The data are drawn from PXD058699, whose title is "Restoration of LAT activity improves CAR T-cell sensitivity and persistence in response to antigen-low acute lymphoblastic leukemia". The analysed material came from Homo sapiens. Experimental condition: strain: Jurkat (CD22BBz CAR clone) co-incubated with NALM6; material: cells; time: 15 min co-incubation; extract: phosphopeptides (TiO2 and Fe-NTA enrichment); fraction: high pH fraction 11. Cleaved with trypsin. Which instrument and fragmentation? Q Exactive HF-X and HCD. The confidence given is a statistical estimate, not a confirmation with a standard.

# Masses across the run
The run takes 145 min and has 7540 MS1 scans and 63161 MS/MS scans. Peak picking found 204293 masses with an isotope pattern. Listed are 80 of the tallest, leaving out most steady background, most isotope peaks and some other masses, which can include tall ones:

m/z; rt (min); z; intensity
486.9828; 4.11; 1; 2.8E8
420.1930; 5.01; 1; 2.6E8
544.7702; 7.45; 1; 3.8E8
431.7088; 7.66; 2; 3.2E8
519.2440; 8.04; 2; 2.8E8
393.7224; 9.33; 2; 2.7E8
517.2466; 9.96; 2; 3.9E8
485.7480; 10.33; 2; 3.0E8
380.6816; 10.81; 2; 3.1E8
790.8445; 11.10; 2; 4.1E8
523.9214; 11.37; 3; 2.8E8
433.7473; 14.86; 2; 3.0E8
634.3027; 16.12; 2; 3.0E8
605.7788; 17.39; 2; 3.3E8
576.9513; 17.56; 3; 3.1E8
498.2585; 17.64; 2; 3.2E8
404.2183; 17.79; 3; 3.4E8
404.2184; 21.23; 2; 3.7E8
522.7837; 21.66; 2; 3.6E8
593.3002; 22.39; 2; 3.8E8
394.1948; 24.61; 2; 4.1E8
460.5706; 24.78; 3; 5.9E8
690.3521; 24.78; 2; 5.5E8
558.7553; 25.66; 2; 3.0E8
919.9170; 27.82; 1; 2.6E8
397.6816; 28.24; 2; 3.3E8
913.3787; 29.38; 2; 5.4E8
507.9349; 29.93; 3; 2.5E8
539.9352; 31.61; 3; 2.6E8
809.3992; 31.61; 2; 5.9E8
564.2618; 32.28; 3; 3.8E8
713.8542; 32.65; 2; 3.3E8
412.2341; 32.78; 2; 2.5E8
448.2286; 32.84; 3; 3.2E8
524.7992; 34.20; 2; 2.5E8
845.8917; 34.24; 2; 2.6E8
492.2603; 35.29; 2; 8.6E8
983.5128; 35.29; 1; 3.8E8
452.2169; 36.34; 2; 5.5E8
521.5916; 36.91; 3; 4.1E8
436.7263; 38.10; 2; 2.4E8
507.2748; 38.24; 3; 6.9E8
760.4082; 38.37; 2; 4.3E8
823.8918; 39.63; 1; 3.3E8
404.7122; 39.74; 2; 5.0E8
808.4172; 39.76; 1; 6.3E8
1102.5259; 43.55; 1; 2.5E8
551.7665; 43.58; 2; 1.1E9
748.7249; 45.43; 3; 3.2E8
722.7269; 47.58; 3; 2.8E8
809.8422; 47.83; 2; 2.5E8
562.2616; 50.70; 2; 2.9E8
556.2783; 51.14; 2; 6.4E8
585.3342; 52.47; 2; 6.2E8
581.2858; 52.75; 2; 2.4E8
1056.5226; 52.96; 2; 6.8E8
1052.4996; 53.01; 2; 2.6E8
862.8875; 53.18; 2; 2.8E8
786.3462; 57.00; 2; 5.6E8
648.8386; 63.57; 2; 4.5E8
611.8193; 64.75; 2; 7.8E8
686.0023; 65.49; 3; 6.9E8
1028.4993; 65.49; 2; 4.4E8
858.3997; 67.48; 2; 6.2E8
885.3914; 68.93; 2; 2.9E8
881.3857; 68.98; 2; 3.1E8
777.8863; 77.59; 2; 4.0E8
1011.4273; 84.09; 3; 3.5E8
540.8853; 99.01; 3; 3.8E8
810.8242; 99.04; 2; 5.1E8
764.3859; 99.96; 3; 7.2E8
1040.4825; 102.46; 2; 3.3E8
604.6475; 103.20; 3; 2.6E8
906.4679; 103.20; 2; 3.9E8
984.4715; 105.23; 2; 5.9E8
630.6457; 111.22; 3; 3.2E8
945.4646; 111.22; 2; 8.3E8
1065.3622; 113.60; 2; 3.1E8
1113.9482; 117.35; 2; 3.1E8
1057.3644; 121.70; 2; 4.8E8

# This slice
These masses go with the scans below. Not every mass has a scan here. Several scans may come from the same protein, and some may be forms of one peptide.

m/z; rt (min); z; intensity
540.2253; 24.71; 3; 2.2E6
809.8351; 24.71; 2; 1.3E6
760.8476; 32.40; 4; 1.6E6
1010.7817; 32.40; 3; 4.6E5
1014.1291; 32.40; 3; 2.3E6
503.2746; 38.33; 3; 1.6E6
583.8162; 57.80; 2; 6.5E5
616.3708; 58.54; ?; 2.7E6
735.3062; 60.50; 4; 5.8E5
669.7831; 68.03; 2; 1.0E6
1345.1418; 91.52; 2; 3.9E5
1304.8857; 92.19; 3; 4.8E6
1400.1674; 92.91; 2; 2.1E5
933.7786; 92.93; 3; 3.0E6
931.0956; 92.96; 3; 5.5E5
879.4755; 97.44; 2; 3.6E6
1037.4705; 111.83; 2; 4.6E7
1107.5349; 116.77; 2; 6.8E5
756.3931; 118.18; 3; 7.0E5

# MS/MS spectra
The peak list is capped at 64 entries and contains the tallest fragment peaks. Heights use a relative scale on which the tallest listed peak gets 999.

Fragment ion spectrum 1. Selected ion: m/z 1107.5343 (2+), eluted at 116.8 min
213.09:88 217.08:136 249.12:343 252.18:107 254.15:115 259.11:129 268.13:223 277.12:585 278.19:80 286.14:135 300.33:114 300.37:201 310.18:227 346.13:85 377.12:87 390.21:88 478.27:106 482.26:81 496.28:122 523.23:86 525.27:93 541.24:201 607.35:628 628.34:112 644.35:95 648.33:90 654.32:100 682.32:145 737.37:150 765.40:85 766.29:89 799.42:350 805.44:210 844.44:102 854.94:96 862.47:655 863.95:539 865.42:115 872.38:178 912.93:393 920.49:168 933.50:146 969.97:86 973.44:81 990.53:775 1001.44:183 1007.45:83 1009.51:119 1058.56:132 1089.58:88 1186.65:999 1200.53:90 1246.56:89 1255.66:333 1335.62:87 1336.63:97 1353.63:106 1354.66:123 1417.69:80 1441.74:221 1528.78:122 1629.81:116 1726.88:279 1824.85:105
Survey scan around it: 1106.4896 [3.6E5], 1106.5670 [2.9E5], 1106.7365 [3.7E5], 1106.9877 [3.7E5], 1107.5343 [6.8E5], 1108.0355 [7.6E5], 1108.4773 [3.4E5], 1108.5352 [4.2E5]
Proposed peptides:
  EFLPTSWS(ph)PVGAGPTPSLYK (99%)
Source protein: RNA polymerase II-associated protein 1 (RPAP1, Q9BWH6)
Assigned peaks:
- y12, 1186.65
- y10, 990.53
- y8, 862.47
- y5, 607.35
- b2, 277.12
- y17-H3PO4²⁺, 863.95
- y17²⁺, 912.93
- a2, 249.12
- y13-H3PO4, 1255.66
- y17-H3PO4, 1726.88
- y2, 310.18
- int(PTS-H2O), 268.13
- y14-H3PO4, 1441.74
- y7, 805.44
- y18-H3PO4²⁺, 920.49
- y9, 933.50
- int(PTS), 286.14
- precursor-H3PO4²⁺, 1058.56
- b2-H2O, 259.11
- int(PTPSL), 496.28
- y15-H3PO4, 1528.78
- y16-H3PO4, 1629.81
- int(PVG), 254.15
- y13-H3PO4²⁺, 628.34
- y13, 1353.63
- y17, 1824.85
- y8-H2O, 844.44
- y13-NH3, 1336.63
- b3, 390.21
- y11, 1089.58
- y13-H2O, 1335.62

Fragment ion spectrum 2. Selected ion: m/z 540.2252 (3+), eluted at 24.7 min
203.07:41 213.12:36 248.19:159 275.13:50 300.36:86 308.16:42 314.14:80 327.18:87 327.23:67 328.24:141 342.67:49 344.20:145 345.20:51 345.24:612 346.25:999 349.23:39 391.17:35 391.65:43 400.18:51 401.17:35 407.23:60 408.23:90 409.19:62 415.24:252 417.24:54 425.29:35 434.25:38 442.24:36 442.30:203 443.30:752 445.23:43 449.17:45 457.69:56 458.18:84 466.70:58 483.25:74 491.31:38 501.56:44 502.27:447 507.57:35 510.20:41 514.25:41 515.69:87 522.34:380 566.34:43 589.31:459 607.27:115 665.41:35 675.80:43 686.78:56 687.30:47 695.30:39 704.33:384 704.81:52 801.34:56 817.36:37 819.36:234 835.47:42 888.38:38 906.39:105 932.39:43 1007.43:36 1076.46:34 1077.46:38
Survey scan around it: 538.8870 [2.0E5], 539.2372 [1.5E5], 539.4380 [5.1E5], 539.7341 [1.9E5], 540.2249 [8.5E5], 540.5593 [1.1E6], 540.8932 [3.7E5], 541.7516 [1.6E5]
Proposed peptides:
  IGHHS(ph)TSDDSSAYR(+6) (90%)
  IGHHST(ph)SDDSSAYR(+6) (10%)
Too few site-determining ions to place the modification firmly.
Source protein: 2-oxoisovalerate dehydrogenase subunit alpha, mitochondrial (BCKDHA, P12694)
Assigned peaks (first sequence):
- y5, 589.31
- y4, 502.27
- y6, 704.33
- y3, 415.24
- y7, 819.36
- y2, 344.20
- y11-H3PO4²⁺, 607.27
- y8, 906.39
- b9²⁺, 515.69
- y2-NH3, 327.18
- b8²⁺, 458.18
- b8-H3PO4²⁺, 409.19
- b9-H3PO4²⁺, 466.70
- y7-H2O, 801.34
- a4, 417.24
- int(HH), 275.13
- y6-NH3, 687.30
- b8-H2O²⁺, 449.17
- b7-H2O²⁺, 391.65
- b4, 445.23
- y12-H3PO4²⁺, 675.80
- b9-H3PO4, 932.39
- b6-H3PO4²⁺, 308.16
- int(SD), 203.07
- b5-H3PO4, 514.25
- y8-H2O, 888.38
- y10-H3PO4+i, 1077.46
- b8-H3PO4, 817.36
- precursor-H3PO4³⁺, 507.57
- y10-H3PO4, 1076.46

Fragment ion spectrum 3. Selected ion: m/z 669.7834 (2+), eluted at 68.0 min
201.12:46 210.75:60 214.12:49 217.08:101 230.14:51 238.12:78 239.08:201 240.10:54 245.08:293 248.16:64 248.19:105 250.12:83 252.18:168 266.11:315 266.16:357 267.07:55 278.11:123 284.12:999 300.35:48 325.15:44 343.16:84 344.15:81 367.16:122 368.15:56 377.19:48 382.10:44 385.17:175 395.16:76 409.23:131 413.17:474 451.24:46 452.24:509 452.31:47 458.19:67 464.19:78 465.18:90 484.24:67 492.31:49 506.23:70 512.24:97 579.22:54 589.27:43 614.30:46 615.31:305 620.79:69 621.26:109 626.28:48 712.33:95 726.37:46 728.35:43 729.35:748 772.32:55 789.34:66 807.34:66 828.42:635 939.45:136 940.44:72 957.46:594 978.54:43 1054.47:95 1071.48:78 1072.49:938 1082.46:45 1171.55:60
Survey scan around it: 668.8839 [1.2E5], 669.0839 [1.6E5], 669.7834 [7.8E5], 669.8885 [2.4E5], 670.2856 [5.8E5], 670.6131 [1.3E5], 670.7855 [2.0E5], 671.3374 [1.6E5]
Proposed peptides:
  S(ph)VDEVNYWDK(+4) (99%)
Source protein: 2-oxoisovalerate dehydrogenase subunit alpha, mitochondrial (BCKDHA, P12694)
Assigned peaks:
- b3-H3PO4, 284.12
- y8, 1072.49
- y5, 729.35
- y6, 828.42
- y7, 957.46
- y3, 452.24
- b4-H3PO4, 413.17
- y2, 266.16
- y4, 615.31
- int(DE), 245.08
- a2, 239.08
- y7-H2O, 939.45
- int(NY), 278.11
- int(DE-CO), 217.08
- b5-H3PO4, 512.24
- y8-H2O, 1054.47
- y5-NH3, 712.33
- int(YWD), 465.18
- int(EVN), 343.16
- int(NY-CO), 250.12
- int(VDE), 344.15
- int(NYW), 464.19
- y7-NH3, 940.44
- int(EVNY), 506.23
- precursor-H3PO4²⁺, 620.79
- int(DEVN), 458.19
- b7-H3PO4, 789.34
- y2-H2O, 248.16
- y9, 1171.55
- b2, 267.07
- int(NYWD), 579.22
- int(VN), 214.12
- b6-H3PO4, 626.28
- b3, 382.10
- int(EVN-H2O), 325.15

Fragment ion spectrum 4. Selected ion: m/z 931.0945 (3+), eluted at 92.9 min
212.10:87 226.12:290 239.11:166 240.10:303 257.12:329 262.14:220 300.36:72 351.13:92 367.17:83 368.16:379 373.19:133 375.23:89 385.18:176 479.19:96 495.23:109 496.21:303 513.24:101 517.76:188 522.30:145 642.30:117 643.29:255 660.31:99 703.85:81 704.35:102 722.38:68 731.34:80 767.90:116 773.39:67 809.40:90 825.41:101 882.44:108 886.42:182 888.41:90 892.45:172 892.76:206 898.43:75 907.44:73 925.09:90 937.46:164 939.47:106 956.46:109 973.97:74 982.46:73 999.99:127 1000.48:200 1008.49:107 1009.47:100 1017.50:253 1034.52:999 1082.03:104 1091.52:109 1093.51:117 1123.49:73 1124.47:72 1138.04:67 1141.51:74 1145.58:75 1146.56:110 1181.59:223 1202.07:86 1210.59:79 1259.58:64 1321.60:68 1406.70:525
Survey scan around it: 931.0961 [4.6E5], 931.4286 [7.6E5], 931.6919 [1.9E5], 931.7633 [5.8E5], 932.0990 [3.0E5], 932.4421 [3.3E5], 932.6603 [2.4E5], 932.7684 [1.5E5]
Proposed peptides:
  QQQQFSS(ph)LDDKPQFPGASAEFIDK (90%)
  QQQQFS(ph)SLDDKPQFPGASAEFIDK (10%)
Too few site-determining ions to place the modification firmly.
Source protein: 2-oxoisovalerate dehydrogenase subunit alpha, mitochondrial (BCKDHA, P12694)
Assigned peaks (first sequence):
- y10, 1034.52
- y13, 1406.70
- b3-NH3, 368.16
- b2, 257.12
- b4-NH3, 496.21
- b2-NH3, 240.10
- int(PQ), 226.12
- b5-NH3, 643.29
- y10-NH3, 1017.50
- y11, 1181.59
- y2, 262.14
- y10²⁺, 517.76
- b3, 385.18
- b2-H2O, 239.11
- y9, 937.46
- y4, 522.30
- int(PQF), 373.19
- b5-H2O, 642.30
- y14²⁺, 767.90
- b4-H2O, 495.23
- y17²⁺, 939.47
- y6-H2O, 704.35
- y15²⁺, 825.41
- b4, 513.24
- b5, 660.31
- y7, 809.40
- precursor-H2O³⁺, 925.09
- y23³⁺, 888.41
- y3, 375.23
- b3-H2O, 367.17
- y13²⁺, 703.85
- precursor-H3PO4³⁺, 898.43
- y18-H3PO4²⁺, 973.97
- b16-H3PO4²⁺, 907.44
- y6, 722.38
- y22-NH3²⁺, 1259.58

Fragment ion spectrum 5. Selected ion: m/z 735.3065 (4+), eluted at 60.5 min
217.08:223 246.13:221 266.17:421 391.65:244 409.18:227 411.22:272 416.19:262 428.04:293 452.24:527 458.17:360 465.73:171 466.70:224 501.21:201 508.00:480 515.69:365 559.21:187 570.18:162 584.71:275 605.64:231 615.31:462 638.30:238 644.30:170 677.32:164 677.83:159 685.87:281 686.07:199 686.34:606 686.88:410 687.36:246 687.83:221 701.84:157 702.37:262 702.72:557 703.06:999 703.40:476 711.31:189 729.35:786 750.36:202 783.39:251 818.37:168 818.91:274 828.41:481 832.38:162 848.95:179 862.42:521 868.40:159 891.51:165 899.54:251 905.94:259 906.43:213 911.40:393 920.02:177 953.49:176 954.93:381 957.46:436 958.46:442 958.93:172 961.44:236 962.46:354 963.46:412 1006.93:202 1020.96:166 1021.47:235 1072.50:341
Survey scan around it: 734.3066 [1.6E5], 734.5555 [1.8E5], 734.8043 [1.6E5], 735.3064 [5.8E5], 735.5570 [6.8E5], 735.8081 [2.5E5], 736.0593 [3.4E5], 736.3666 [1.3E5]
Relative to scan 3, this peptide measures about 1599.64 Da heavier. Recurring here: that scan's y2, y3, y4, y5, y6, y7 and y8.
Proposed peptides:
  IGHHS(ph)TSDDSSAYR(+6)S(ph)VDEVNYWDK(+4) (60%)
  IGHHSTS(ph)DDSSAYR(+6)S(ph)VDEVNYWDK(+4) (20%)
  IGHHST(ph)SDDSSAYR(+6)S(ph)VDEVNYWDK(+4) (20%)
Too few site-determining ions to place the modification firmly.
Source protein: 2-oxoisovalerate dehydrogenase subunit alpha, mitochondrial (BCKDHA, P12694)
Assigned peaks (first sequence):
- y5, 729.35
- y3, 452.24
- y14-H3PO4²⁺, 862.42
- y6, 828.41
- y4, 615.31
- y7, 957.46
- y2, 266.17
- y16-H3PO4²⁺, 963.46
- y14²⁺, 911.40
- y15²⁺, 954.93
- b9²⁺, 515.69
- b8²⁺, 458.17
- y8, 1072.50
- y13-H3PO4²⁺, 818.91
- y15-H3PO4²⁺, 905.94
- y12-H3PO4²⁺, 783.39
- b7-H2O²⁺, 391.65
- y17-H3PO4²⁺+i, 1021.47
- b8-H3PO4²⁺, 409.18
- b9-H3PO4²⁺, 466.70
- b18-H3PO4²⁺, 1006.93
- b10²⁺, 559.21
- y17-H3PO4²⁺, 1020.96
- y12²⁺, 832.38

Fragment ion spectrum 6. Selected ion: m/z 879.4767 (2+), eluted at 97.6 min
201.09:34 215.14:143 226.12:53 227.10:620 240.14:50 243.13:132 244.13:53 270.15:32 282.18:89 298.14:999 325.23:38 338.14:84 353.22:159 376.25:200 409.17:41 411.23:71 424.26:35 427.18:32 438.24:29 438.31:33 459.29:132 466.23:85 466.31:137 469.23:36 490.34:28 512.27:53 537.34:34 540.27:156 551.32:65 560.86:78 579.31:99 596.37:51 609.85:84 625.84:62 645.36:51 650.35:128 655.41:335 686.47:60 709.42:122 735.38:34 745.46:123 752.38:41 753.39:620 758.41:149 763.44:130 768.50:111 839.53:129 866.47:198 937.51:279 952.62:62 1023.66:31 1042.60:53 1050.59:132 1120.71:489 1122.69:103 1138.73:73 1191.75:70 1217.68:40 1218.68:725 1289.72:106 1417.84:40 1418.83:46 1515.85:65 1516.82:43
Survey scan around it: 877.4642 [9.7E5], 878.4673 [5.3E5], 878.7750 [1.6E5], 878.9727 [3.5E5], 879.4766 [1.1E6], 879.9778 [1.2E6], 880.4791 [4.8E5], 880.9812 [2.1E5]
Proposed peptides:
  LEPEAPALALPVT(ph)PQK(+4) (99%)
Source protein: RNA polymerase II-associated protein 1 (RPAP1, Q9BWH6)
Assigned peaks:
- int(PEA), 298.14
- y11, 1218.68
- y6, 753.39
- int(EP), 227.10
- y11-H3PO4, 1120.71
- y6-H3PO4, 655.41
- y8, 937.51
- y3, 376.25
- y7, 866.47
- int(APAL), 353.22
- b5, 540.27
- y14²⁺, 758.41
- a2, 215.14
- int(PALAL), 466.31
- b2, 243.13
- y4-H3PO4, 459.29
- y9, 1050.59
- y8-H3PO4, 839.53
- y14-H3PO4²⁺, 709.42
- y7-H3PO4, 768.50
- y12, 1289.72
- int(PEAPAL), 579.31
- int(PAL), 282.18
- int(PEAPA), 466.23
- y11²⁺, 609.85
- y11-H3PO4²⁺, 560.86
- y9-H3PO4, 952.62
- int(PQ), 226.12
- y12²⁺, 645.36
- y12-H3PO4²⁺, 596.37
- int(APA), 240.14
- y14-H3PO4+i, 1418.83
- y14-H3PO4, 1417.84
- b4, 469.23
- y6-H2O, 735.38
- int(EA), 201.09
- int(EPEA), 427.18
- y10-H3PO4, 1023.66

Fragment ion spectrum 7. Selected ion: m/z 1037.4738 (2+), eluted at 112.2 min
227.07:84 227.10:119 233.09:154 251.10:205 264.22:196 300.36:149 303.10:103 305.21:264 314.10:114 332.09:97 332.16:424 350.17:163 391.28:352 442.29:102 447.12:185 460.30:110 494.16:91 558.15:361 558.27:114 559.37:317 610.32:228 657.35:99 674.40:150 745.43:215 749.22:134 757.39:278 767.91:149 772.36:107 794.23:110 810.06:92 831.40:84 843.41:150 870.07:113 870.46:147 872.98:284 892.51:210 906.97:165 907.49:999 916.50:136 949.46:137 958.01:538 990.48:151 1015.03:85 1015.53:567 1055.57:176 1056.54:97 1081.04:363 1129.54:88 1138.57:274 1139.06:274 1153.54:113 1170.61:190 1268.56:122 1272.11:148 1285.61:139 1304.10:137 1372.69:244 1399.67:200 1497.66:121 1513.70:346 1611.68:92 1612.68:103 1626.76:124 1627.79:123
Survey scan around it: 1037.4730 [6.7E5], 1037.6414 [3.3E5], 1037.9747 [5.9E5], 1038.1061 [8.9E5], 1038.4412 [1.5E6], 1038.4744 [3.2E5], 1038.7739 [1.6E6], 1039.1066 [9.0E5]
Proposed peptides:
  YSVLNNDDYFADVS(ph)PLR(+6) (99%)
Source protein: Lysine-rich nucleolar protein 1 (KNOP1, Q1ED39)
Assigned peaks:
- b3-H2O, 332.16
- y3, 391.28
- y13-H3PO4, 1513.70
- y5-H3PO4, 559.37
- y7-H3PO4, 745.43
- y8-H3PO4, 892.51
- b2, 251.10
- y12-H3PO4, 1399.67
- y10-H3PO4, 1170.61
- y9-H3PO4, 1055.57
- b3, 350.17
- b2-H2O, 233.09
- y8, 990.48
- y6-H3PO4, 674.40
- y7, 843.41
- y11-H3PO4, 1285.61
- y14-H3PO4, 1626.76
- y10, 1268.56
- y12, 1497.66
- y4, 558.27
- y9, 1153.54
- y4-H3PO4, 460.30
- y6, 772.36
- y13+i, 1612.68
- y5, 657.35
- y13, 1611.68

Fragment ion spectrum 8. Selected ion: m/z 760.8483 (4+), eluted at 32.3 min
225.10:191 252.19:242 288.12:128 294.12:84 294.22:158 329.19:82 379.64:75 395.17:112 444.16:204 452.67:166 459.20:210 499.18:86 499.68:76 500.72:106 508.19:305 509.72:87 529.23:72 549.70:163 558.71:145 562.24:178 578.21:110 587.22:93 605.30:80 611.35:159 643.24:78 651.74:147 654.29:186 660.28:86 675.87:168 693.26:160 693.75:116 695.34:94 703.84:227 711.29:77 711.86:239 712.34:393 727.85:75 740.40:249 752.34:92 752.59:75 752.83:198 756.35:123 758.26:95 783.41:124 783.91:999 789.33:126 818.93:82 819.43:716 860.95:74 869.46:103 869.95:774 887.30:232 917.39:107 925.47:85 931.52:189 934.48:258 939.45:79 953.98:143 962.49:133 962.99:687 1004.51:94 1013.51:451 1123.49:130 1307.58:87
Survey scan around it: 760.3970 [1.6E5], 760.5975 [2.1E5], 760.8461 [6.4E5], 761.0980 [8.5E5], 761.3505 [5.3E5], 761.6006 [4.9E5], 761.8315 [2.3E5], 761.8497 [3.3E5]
Proposed peptides:
  SHS(ph)HTQEQTGETASEEQR(+6)PGGPSANVTK(+4) (90%)
  SHSHT(ph)QEQTGETASEEQR(+6)PGGPSANVTK(+4) (10%)
Too few site-determining ions to place the modification firmly.
Source protein: RNA polymerase II-associated protein 1 (RPAP1, Q9BWH6)
Assigned peaks (first sequence):
- y15²⁺, 783.91
- y17²⁺, 869.95
- y16²⁺, 819.43
- y19²⁺, 962.99
- y20²⁺, 1013.51
- b8²⁺, 508.19
- y18²⁺, 934.48
- y14²⁺, 740.40
- y2, 252.19
- b7, 887.30
- b8-H3PO4²⁺, 459.20
- b7²⁺, 444.16
- b2, 225.10
- y10, 931.52
- y13²⁺, 675.87
- b9-H2O²⁺, 549.70
- b12-H2O²⁺, 693.26
- y12²⁺, 611.35
- b11²⁺, 651.74
- b9²⁺, 558.71
- y19-H2O²⁺, 953.98
- int(TGE), 288.12
- b7-H3PO4, 789.33
- precursor-H2O⁴⁺, 756.35
- b12-NH3²⁺, 693.75
- b7-H3PO4²⁺, 395.17
- b10-H2O²⁺, 578.21
- b8-H3PO4, 917.39
- b6, 758.26
- y20-H2O²⁺, 1004.51
- b10²⁺, 587.22
- b9-H3PO4²⁺, 509.72
- b8-H2O²⁺, 499.18
- b6-H3PO4, 660.28
- y18-H2O²⁺, 925.47
- b3-H3PO4, 294.12
- b11-NH3²⁺, 643.24
- b8-NH3²⁺, 499.68
- b6²⁺, 379.64
- y17-H2O²⁺, 860.95

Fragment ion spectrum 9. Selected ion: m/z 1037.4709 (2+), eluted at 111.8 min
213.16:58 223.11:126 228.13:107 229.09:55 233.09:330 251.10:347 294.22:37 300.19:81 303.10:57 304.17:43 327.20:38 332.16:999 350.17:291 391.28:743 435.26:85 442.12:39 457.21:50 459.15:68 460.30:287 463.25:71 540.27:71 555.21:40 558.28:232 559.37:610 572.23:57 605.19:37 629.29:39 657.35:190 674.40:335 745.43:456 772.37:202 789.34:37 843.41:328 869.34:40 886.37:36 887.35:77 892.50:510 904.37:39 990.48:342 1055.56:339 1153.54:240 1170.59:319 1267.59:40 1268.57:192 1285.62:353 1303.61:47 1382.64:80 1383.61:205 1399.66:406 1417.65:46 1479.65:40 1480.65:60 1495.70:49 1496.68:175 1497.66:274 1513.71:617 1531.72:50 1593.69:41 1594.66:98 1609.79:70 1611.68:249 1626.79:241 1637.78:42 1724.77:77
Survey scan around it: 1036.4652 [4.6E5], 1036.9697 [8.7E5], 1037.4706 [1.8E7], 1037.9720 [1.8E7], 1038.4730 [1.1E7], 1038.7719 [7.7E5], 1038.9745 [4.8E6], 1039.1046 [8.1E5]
The same precursor as scan 7 and at about the same time. Recurring here: that scan's y5, y6, y7, y8, y9, y10, y12 and y13.
Proposed peptides:
  YSVLNNDDYFADVS(ph)PLR(+6) (99%)
Source protein: Lysine-rich nucleolar protein 1 (KNOP1, Q1ED39)
Assigned peaks:
- b3-H2O, 332.16
- y3, 391.28
- y13-H3PO4, 1513.71
- y5-H3PO4, 559.37
- y8-H3PO4, 892.50
- y7-H3PO4, 745.43
- y12-H3PO4, 1399.66
- y11-H3PO4, 1285.62
- b2, 251.10
- y8, 990.48
- y9-H3PO4, 1055.56
- y6-H3PO4, 674.40
- b2-H2O, 233.09
- y7, 843.41
- y10-H3PO4, 1170.59
- b3, 350.17
- y4-H3PO4, 460.30
- y12, 1497.66
- y13, 1611.68
- y14-H3PO4, 1626.79
- y9, 1153.54
- y4, 558.28
- y11, 1383.61
- y6, 772.37
- y10, 1268.57
- y5, 657.35
- a2, 223.11
- int(LN), 228.13
- y13-NH3, 1594.66
- a4, 435.26
- int(SVL), 300.19
- y14, 1724.77
- b4, 463.25
- y4-H2O, 540.27
- int(NNDD), 459.15
- y12-H2O+i, 1480.65
- int(VL), 213.16
- int(NN), 229.09
- int(LNND), 457.21
- y13-H2O, 1593.69
- y12-H2O, 1479.65
- b8-NH3, 904.37
- int(VLN), 327.20
- y2, 294.22
- b7-NH3, 789.34

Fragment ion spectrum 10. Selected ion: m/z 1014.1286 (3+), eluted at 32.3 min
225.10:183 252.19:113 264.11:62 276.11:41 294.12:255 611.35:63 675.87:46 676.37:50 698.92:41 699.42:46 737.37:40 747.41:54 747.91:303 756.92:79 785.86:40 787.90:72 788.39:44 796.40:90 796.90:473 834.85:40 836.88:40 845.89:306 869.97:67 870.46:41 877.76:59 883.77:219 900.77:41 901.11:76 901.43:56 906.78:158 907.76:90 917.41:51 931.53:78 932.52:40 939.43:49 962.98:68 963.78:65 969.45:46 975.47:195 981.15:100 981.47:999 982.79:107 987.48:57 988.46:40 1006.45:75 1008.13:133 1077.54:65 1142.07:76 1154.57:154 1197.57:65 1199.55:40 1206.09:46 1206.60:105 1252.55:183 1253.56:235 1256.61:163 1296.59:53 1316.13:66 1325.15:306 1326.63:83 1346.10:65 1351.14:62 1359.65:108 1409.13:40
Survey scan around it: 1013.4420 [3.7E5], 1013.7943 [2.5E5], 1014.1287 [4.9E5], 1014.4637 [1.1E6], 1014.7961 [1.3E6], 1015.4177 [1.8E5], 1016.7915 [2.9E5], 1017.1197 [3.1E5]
The same neutral mass as scan 8, at another charge and at about the same time. The peaks in common include that scan's b2, y2, y10, y12²⁺, y13²⁺, y17²⁺ and y19²⁺.
Proposed peptides:
  SHS(ph)HTQEQTGETASEEQR(+6)PGGPSANVTK(+4) (85%)
Source protein: RNA polymerase II-associated protein 1 (RPAP1, Q9BWH6)
Assigned peaks:
- precursor-H3PO4³⁺, 981.47
- y25²⁺, 1325.15
- b3-H3PO4, 294.12
- y25³⁺, 883.77
- b2, 225.10
- y24²⁺, 1256.61
- precursor-H2O³⁺, 1008.13
- y2, 252.19
- y26-H3PO4²⁺, 1359.65
- y23²⁺+i, 1206.60
- y10, 931.53
- y22²⁺, 1142.07
- b18-H3PO4²⁺, 1006.45
- y19²⁺, 962.98
- y17²⁺, 869.97
- y25-H2O²⁺, 1316.13
- b26-H3PO4²⁺, 1346.10
- y23-NH3²⁺, 1197.57
- y21²⁺, 1077.54
- y12²⁺, 611.35
- b25-H3PO4²⁺, 1296.59
- y13²⁺+i, 676.37
- y26³⁺, 939.43
- y13²⁺, 675.87
- y23²⁺, 1206.09

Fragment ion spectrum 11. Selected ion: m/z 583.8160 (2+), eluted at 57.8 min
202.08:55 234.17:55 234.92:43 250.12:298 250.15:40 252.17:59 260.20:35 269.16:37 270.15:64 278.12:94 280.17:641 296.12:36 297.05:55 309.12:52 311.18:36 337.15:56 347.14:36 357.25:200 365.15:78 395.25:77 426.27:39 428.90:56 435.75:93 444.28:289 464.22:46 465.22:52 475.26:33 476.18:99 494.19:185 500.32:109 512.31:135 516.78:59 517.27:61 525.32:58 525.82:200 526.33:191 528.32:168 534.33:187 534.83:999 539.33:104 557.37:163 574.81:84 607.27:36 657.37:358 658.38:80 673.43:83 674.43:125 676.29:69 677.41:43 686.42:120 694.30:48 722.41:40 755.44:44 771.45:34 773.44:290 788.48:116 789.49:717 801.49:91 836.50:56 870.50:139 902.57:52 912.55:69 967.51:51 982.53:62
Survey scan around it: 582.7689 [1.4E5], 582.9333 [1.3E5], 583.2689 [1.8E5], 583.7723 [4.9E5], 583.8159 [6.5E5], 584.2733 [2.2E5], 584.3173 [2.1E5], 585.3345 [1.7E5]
Proposed peptides:
  S(ph)PIK(+4)ESLFR(+6) (99%)
Source protein: Golgin subfamily A member 4 (GOLGA4, Q13439)
Assigned peaks:
- precursor-H3PO4²⁺, 534.83
- y6, 789.49
- b3-H3PO4, 280.17
- y5, 657.37
- y4, 528.32
- y8²⁺, 500.32
- precursor-H2O²⁺, 574.81
- y6²⁺, 395.25
- y7, 902.57
- y2-NH3, 311.18

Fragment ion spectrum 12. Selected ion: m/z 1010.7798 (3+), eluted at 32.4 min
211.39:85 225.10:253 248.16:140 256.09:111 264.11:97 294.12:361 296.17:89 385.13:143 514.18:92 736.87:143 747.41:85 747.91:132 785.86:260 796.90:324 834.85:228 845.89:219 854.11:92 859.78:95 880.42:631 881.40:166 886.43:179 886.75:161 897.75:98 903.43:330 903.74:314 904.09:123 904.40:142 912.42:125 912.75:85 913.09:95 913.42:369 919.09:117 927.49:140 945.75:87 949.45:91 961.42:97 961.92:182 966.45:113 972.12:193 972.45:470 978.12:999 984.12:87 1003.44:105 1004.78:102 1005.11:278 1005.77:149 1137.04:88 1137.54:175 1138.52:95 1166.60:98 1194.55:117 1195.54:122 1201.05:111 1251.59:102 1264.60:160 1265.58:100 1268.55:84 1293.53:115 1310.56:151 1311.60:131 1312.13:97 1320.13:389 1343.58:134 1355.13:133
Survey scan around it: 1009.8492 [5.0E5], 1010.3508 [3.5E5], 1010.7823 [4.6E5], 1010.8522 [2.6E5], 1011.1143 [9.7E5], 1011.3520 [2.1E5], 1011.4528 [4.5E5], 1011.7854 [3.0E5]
Relative to scan 10, the neutral mass is about 10.05 Da lighter. Recurring here: that scan's b2. Moved by the same mass, divided by the ion's charge: that scan's y22²⁺ to 1137.04, y23²⁺ to 1201.05, y24²⁺ to 1251.59, y25²⁺ to 1320.13, y25³⁺ to 880.42.
Proposed peptides:
  SHS(ph)HTQEQTGETASEEQRPGGPSANVTK (60%)
  S(ph)HSHTQEQTGETASEEQRPGGPSANVTK (30%)
Too few site-determining ions to place the modification firmly.
Source protein: RNA polymerase II-associated protein 1 (RPAP1, Q9BWH6)
Assigned peaks (first sequence):
- precursor-H3PO4³⁺, 978.12
- y25³⁺, 880.42
- y25²⁺, 1320.13
- b3-H3PO4, 294.12
- precursor-NH3³⁺, 1005.11
- b2, 225.10
- y22²⁺+i, 1137.54
- y2, 248.16
- y10, 927.49
- y25-NH3²⁺, 1311.60
- y23²⁺, 1201.05
- b18-H3PO4²⁺, 1003.44
- y24²⁺, 1251.59
- precursor-H2O³⁺, 1004.78
- y19-NH3²⁺, 949.45
- y22²⁺, 1137.04

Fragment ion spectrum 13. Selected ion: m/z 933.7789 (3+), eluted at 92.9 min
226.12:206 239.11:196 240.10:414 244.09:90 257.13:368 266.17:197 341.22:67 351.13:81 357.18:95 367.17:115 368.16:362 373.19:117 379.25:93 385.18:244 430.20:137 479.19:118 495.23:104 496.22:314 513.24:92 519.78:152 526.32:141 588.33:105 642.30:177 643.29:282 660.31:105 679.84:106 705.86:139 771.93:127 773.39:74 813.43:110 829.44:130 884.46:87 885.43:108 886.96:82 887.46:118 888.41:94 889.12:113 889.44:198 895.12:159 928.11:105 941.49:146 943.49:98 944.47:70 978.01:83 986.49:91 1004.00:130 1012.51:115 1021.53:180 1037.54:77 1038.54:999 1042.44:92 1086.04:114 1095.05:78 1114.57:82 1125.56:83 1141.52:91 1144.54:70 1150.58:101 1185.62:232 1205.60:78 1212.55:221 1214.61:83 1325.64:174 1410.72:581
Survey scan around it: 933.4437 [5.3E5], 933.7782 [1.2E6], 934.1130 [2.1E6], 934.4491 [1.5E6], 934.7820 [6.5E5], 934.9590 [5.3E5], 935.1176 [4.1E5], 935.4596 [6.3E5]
Compared with scan 4, this peptide measures about 8.05 Da heavier. The peaks in common include scan 4's b2, b3, b4 and b5. Moved by the same mass, divided by the ion's charge: that scan's y14²⁺ to 771.93, y15²⁺ to 829.44, y17²⁺ to 943.49.
Proposed peptides:
  QQQQFSS(ph)LDDK(+4)PQFPGASAEFIDK(+4) (90%)
  QQQQFS(ph)SLDDK(+4)PQFPGASAEFIDK(+4) (5%)
Too few site-determining ions to place the modification firmly.
Source protein: 2-oxoisovalerate dehydrogenase subunit alpha, mitochondrial (BCKDHA, P12694)
Assigned peaks (first sequence):
- y10, 1038.54
- y13, 1410.72
- b2-NH3, 240.10
- b2, 257.13
- b3-NH3, 368.16
- b4-NH3, 496.22
- b5-NH3, 643.29
- b3, 385.18
- y11, 1185.62
- int(PQ), 226.12
- y2, 266.17
- b2-H2O, 239.11
- y10-NH3, 1021.53
- b5-H2O, 642.30
- y10²⁺, 519.78
- y9, 941.49
- y4, 526.32
- y13²⁺, 705.86
- y15²⁺, 829.44
- y14²⁺, 771.93
- y16²⁺+i, 887.46
- int(PQF), 373.19
- b3-H2O, 367.17
- y7, 813.43
- precursor-NH3³⁺, 928.11
- b5, 660.31
- b4-H2O, 495.23
- y17²⁺, 943.49
- y3, 379.25
- b4, 513.24
- y8, 884.46
- y18-H3PO4²⁺, 978.01
- y16²⁺, 886.96
- y20-H3PO4²⁺, 1095.05

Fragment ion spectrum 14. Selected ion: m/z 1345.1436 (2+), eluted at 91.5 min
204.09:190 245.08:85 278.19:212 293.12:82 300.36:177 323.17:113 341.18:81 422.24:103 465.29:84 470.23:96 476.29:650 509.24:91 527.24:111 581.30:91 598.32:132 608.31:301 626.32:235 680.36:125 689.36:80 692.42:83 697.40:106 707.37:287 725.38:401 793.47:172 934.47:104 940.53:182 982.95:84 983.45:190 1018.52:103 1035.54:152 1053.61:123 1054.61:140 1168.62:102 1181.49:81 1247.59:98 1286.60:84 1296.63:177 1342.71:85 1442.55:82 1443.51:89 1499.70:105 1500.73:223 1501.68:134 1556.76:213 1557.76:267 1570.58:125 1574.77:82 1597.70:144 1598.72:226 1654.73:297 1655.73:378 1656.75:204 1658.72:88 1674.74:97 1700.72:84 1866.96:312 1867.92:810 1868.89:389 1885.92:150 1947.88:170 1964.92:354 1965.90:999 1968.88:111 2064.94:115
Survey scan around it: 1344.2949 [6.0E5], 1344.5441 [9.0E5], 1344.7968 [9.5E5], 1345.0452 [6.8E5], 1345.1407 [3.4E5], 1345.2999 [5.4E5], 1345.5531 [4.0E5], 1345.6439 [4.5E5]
Proposed peptides:
  GPSVGEVVPNVGPPEGAVTC(cam)ET(ph)PTPR(+6) (60%)
  GPSVGEVVPNVGPPEGAVT(ph)C(cam)ETPTPR(+6) (25%)
Too few site-determining ions to place the modification firmly.
Source protein: RNA polymerase II-associated protein 1 (RPAP1, Q9BWH6)
Assigned peaks (first sequence):
- y4, 476.29
- b8, 725.38
- y15+i, 1655.73
- y18, 1964.92
- b7-H2O, 608.31
- y15, 1654.73
- b8-H2O, 707.37
- y15-H3PO4+i, 1557.76
- b7, 626.32
- y15-H3PO4, 1556.76
- y2, 278.19
- y18²⁺+i, 983.45
- y18-NH3, 1947.88
- b11, 1035.54
- b20-H2O, 1885.92
- y14, 1597.70
- a7, 598.32
- b4-H2O, 323.17
- b6, 527.24
- y14-H3PO4, 1499.70
- b11-NH3, 1018.52
- int(PSVGE), 470.23
- b6-H2O, 509.24
- y18²⁺, 982.95
- b4, 341.18

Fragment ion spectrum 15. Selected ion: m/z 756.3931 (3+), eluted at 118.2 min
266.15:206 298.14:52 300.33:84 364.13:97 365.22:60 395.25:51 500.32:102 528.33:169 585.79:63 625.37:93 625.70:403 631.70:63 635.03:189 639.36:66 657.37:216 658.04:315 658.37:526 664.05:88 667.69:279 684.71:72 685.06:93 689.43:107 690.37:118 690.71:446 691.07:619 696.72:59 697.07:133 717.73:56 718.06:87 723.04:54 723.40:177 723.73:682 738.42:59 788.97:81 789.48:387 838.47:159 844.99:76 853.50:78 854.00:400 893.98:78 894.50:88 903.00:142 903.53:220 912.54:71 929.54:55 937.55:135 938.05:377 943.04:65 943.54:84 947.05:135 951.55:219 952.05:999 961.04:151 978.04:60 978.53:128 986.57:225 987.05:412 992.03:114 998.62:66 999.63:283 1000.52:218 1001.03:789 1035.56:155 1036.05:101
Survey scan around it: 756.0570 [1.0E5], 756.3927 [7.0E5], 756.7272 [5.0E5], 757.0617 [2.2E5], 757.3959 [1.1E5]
Against scan 11, the neutral mass is about 1100.54 Da heavier. The peaks in common include scan 11's y4, y5, y6, y6²⁺ and y8²⁺.
Proposed peptides:
  VPS(ph)VESLFR(+6)S(ph)PIK(+4)ESLFR(+6) (95%)
Source protein: Golgin subfamily A member 4 (GOLGA4, Q13439)
Assigned peaks:
- precursor-H3PO4³⁺, 723.73
- y16-H3PO4²⁺, 987.05
- y14-H3PO4²⁺, 854.00
- y6, 789.48
- y8, 999.63
- y15-H3PO4²⁺, 903.53
- y5, 657.37
- b3-H3PO4, 266.15
- y4, 528.33
- y13²⁺, 838.47
- y17-H3PO4²⁺, 1035.56
- y14²⁺, 903.00
- y11-H3PO4²⁺, 689.43
- y8²⁺, 500.32
- b3, 364.13
- y14-H2O²⁺, 893.98
- y5-H2O, 639.36
- b10-H3PO4²⁺, 585.79
- b4-H3PO4, 365.22
- y11²⁺, 738.42
- y6²⁺, 395.25

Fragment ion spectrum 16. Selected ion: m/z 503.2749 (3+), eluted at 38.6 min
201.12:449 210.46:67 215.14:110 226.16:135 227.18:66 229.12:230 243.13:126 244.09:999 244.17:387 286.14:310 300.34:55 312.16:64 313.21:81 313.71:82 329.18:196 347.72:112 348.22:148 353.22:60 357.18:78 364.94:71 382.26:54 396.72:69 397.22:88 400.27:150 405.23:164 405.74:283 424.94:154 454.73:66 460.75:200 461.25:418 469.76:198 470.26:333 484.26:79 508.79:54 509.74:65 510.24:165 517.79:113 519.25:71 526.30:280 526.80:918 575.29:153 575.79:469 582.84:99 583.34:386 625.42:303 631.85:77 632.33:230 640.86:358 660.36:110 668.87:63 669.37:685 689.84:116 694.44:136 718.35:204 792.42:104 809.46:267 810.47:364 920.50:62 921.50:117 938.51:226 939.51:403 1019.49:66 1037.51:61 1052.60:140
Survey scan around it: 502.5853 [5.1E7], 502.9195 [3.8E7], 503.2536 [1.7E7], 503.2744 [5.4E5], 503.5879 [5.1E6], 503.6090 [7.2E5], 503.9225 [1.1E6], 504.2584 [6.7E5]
Proposed peptides: not identified

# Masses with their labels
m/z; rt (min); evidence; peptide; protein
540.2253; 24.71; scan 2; IGHHS(ph)TSDDSSAYR(+6) (site uncertain); BCKDHA
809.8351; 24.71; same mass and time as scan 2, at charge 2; IGHHS(ph)TSDDSSAYR(+6) (site uncertain); BCKDHA
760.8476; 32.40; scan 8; SHS(ph)HTQEQTGETASEEQR(+6)PGGPSANVTK(+4) (site uncertain); RPAP1
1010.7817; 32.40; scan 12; SHS(ph)HTQEQTGETASEEQRPGGPSANVTK (site uncertain); RPAP1
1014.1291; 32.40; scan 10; SHS(ph)HTQEQTGETASEEQR(+6)PGGPSANVTK(+4); RPAP1
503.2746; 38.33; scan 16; unlabelled; -
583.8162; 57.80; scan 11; S(ph)PIK(+4)ESLFR(+6); GOLGA4
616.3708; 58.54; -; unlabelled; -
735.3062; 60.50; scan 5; IGHHS(ph)TSDDSSAYR(+6)S(ph)VDEVNYWDK(+4) (site uncertain); BCKDHA
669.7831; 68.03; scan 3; S(ph)VDEVNYWDK(+4); BCKDHA
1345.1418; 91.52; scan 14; GPSVGEVVPNVGPPEGAVTC(cam)ET(ph)PTPR(+6) (site uncertain); RPAP1
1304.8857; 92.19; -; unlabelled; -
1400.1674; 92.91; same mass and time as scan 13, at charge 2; QQQQFSS(ph)LDDK(+4)PQFPGASAEFIDK(+4) (site uncertain); BCKDHA
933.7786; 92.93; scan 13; QQQQFSS(ph)LDDK(+4)PQFPGASAEFIDK(+4) (site uncertain); BCKDHA
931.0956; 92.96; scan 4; QQQQFSS(ph)LDDKPQFPGASAEFIDK (site uncertain); BCKDHA
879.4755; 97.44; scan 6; LEPEAPALALPVT(ph)PQK(+4); RPAP1
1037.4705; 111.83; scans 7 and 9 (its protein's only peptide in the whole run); YSVLNNDDYFADVS(ph)PLR(+6); KNOP1 (rests on one peptide)
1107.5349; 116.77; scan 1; EFLPTSWS(ph)PVGAGPTPSLYK; RPAP1
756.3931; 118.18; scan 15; VPS(ph)VESLFR(+6)S(ph)PIK(+4)ESLFR(+6); GOLGA4

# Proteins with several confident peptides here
- Scans 1, 6, 8, 10, 12 and 14: 4 peptides of RNA polymerase II-associated protein 1 (RPAP1, Q9BWH6). These scans cover residues 166-191, 264-291, 309-324 and 596-615 of its 1393 residues.
- Scans 2, 3, 4, 5 and 13: 4 peptides of 2-oxoisovalerate dehydrogenase subunit alpha, mitochondrial (BCKDHA, P12694). These scans cover residues 41-64 and 333-356 of its 445 residues.
- Scans 11 and 15: 2 peptides of Golgin subfamily A member 4 (GOLGA4, Q13439). These scans cover residues 69-86 of its 2230 residues.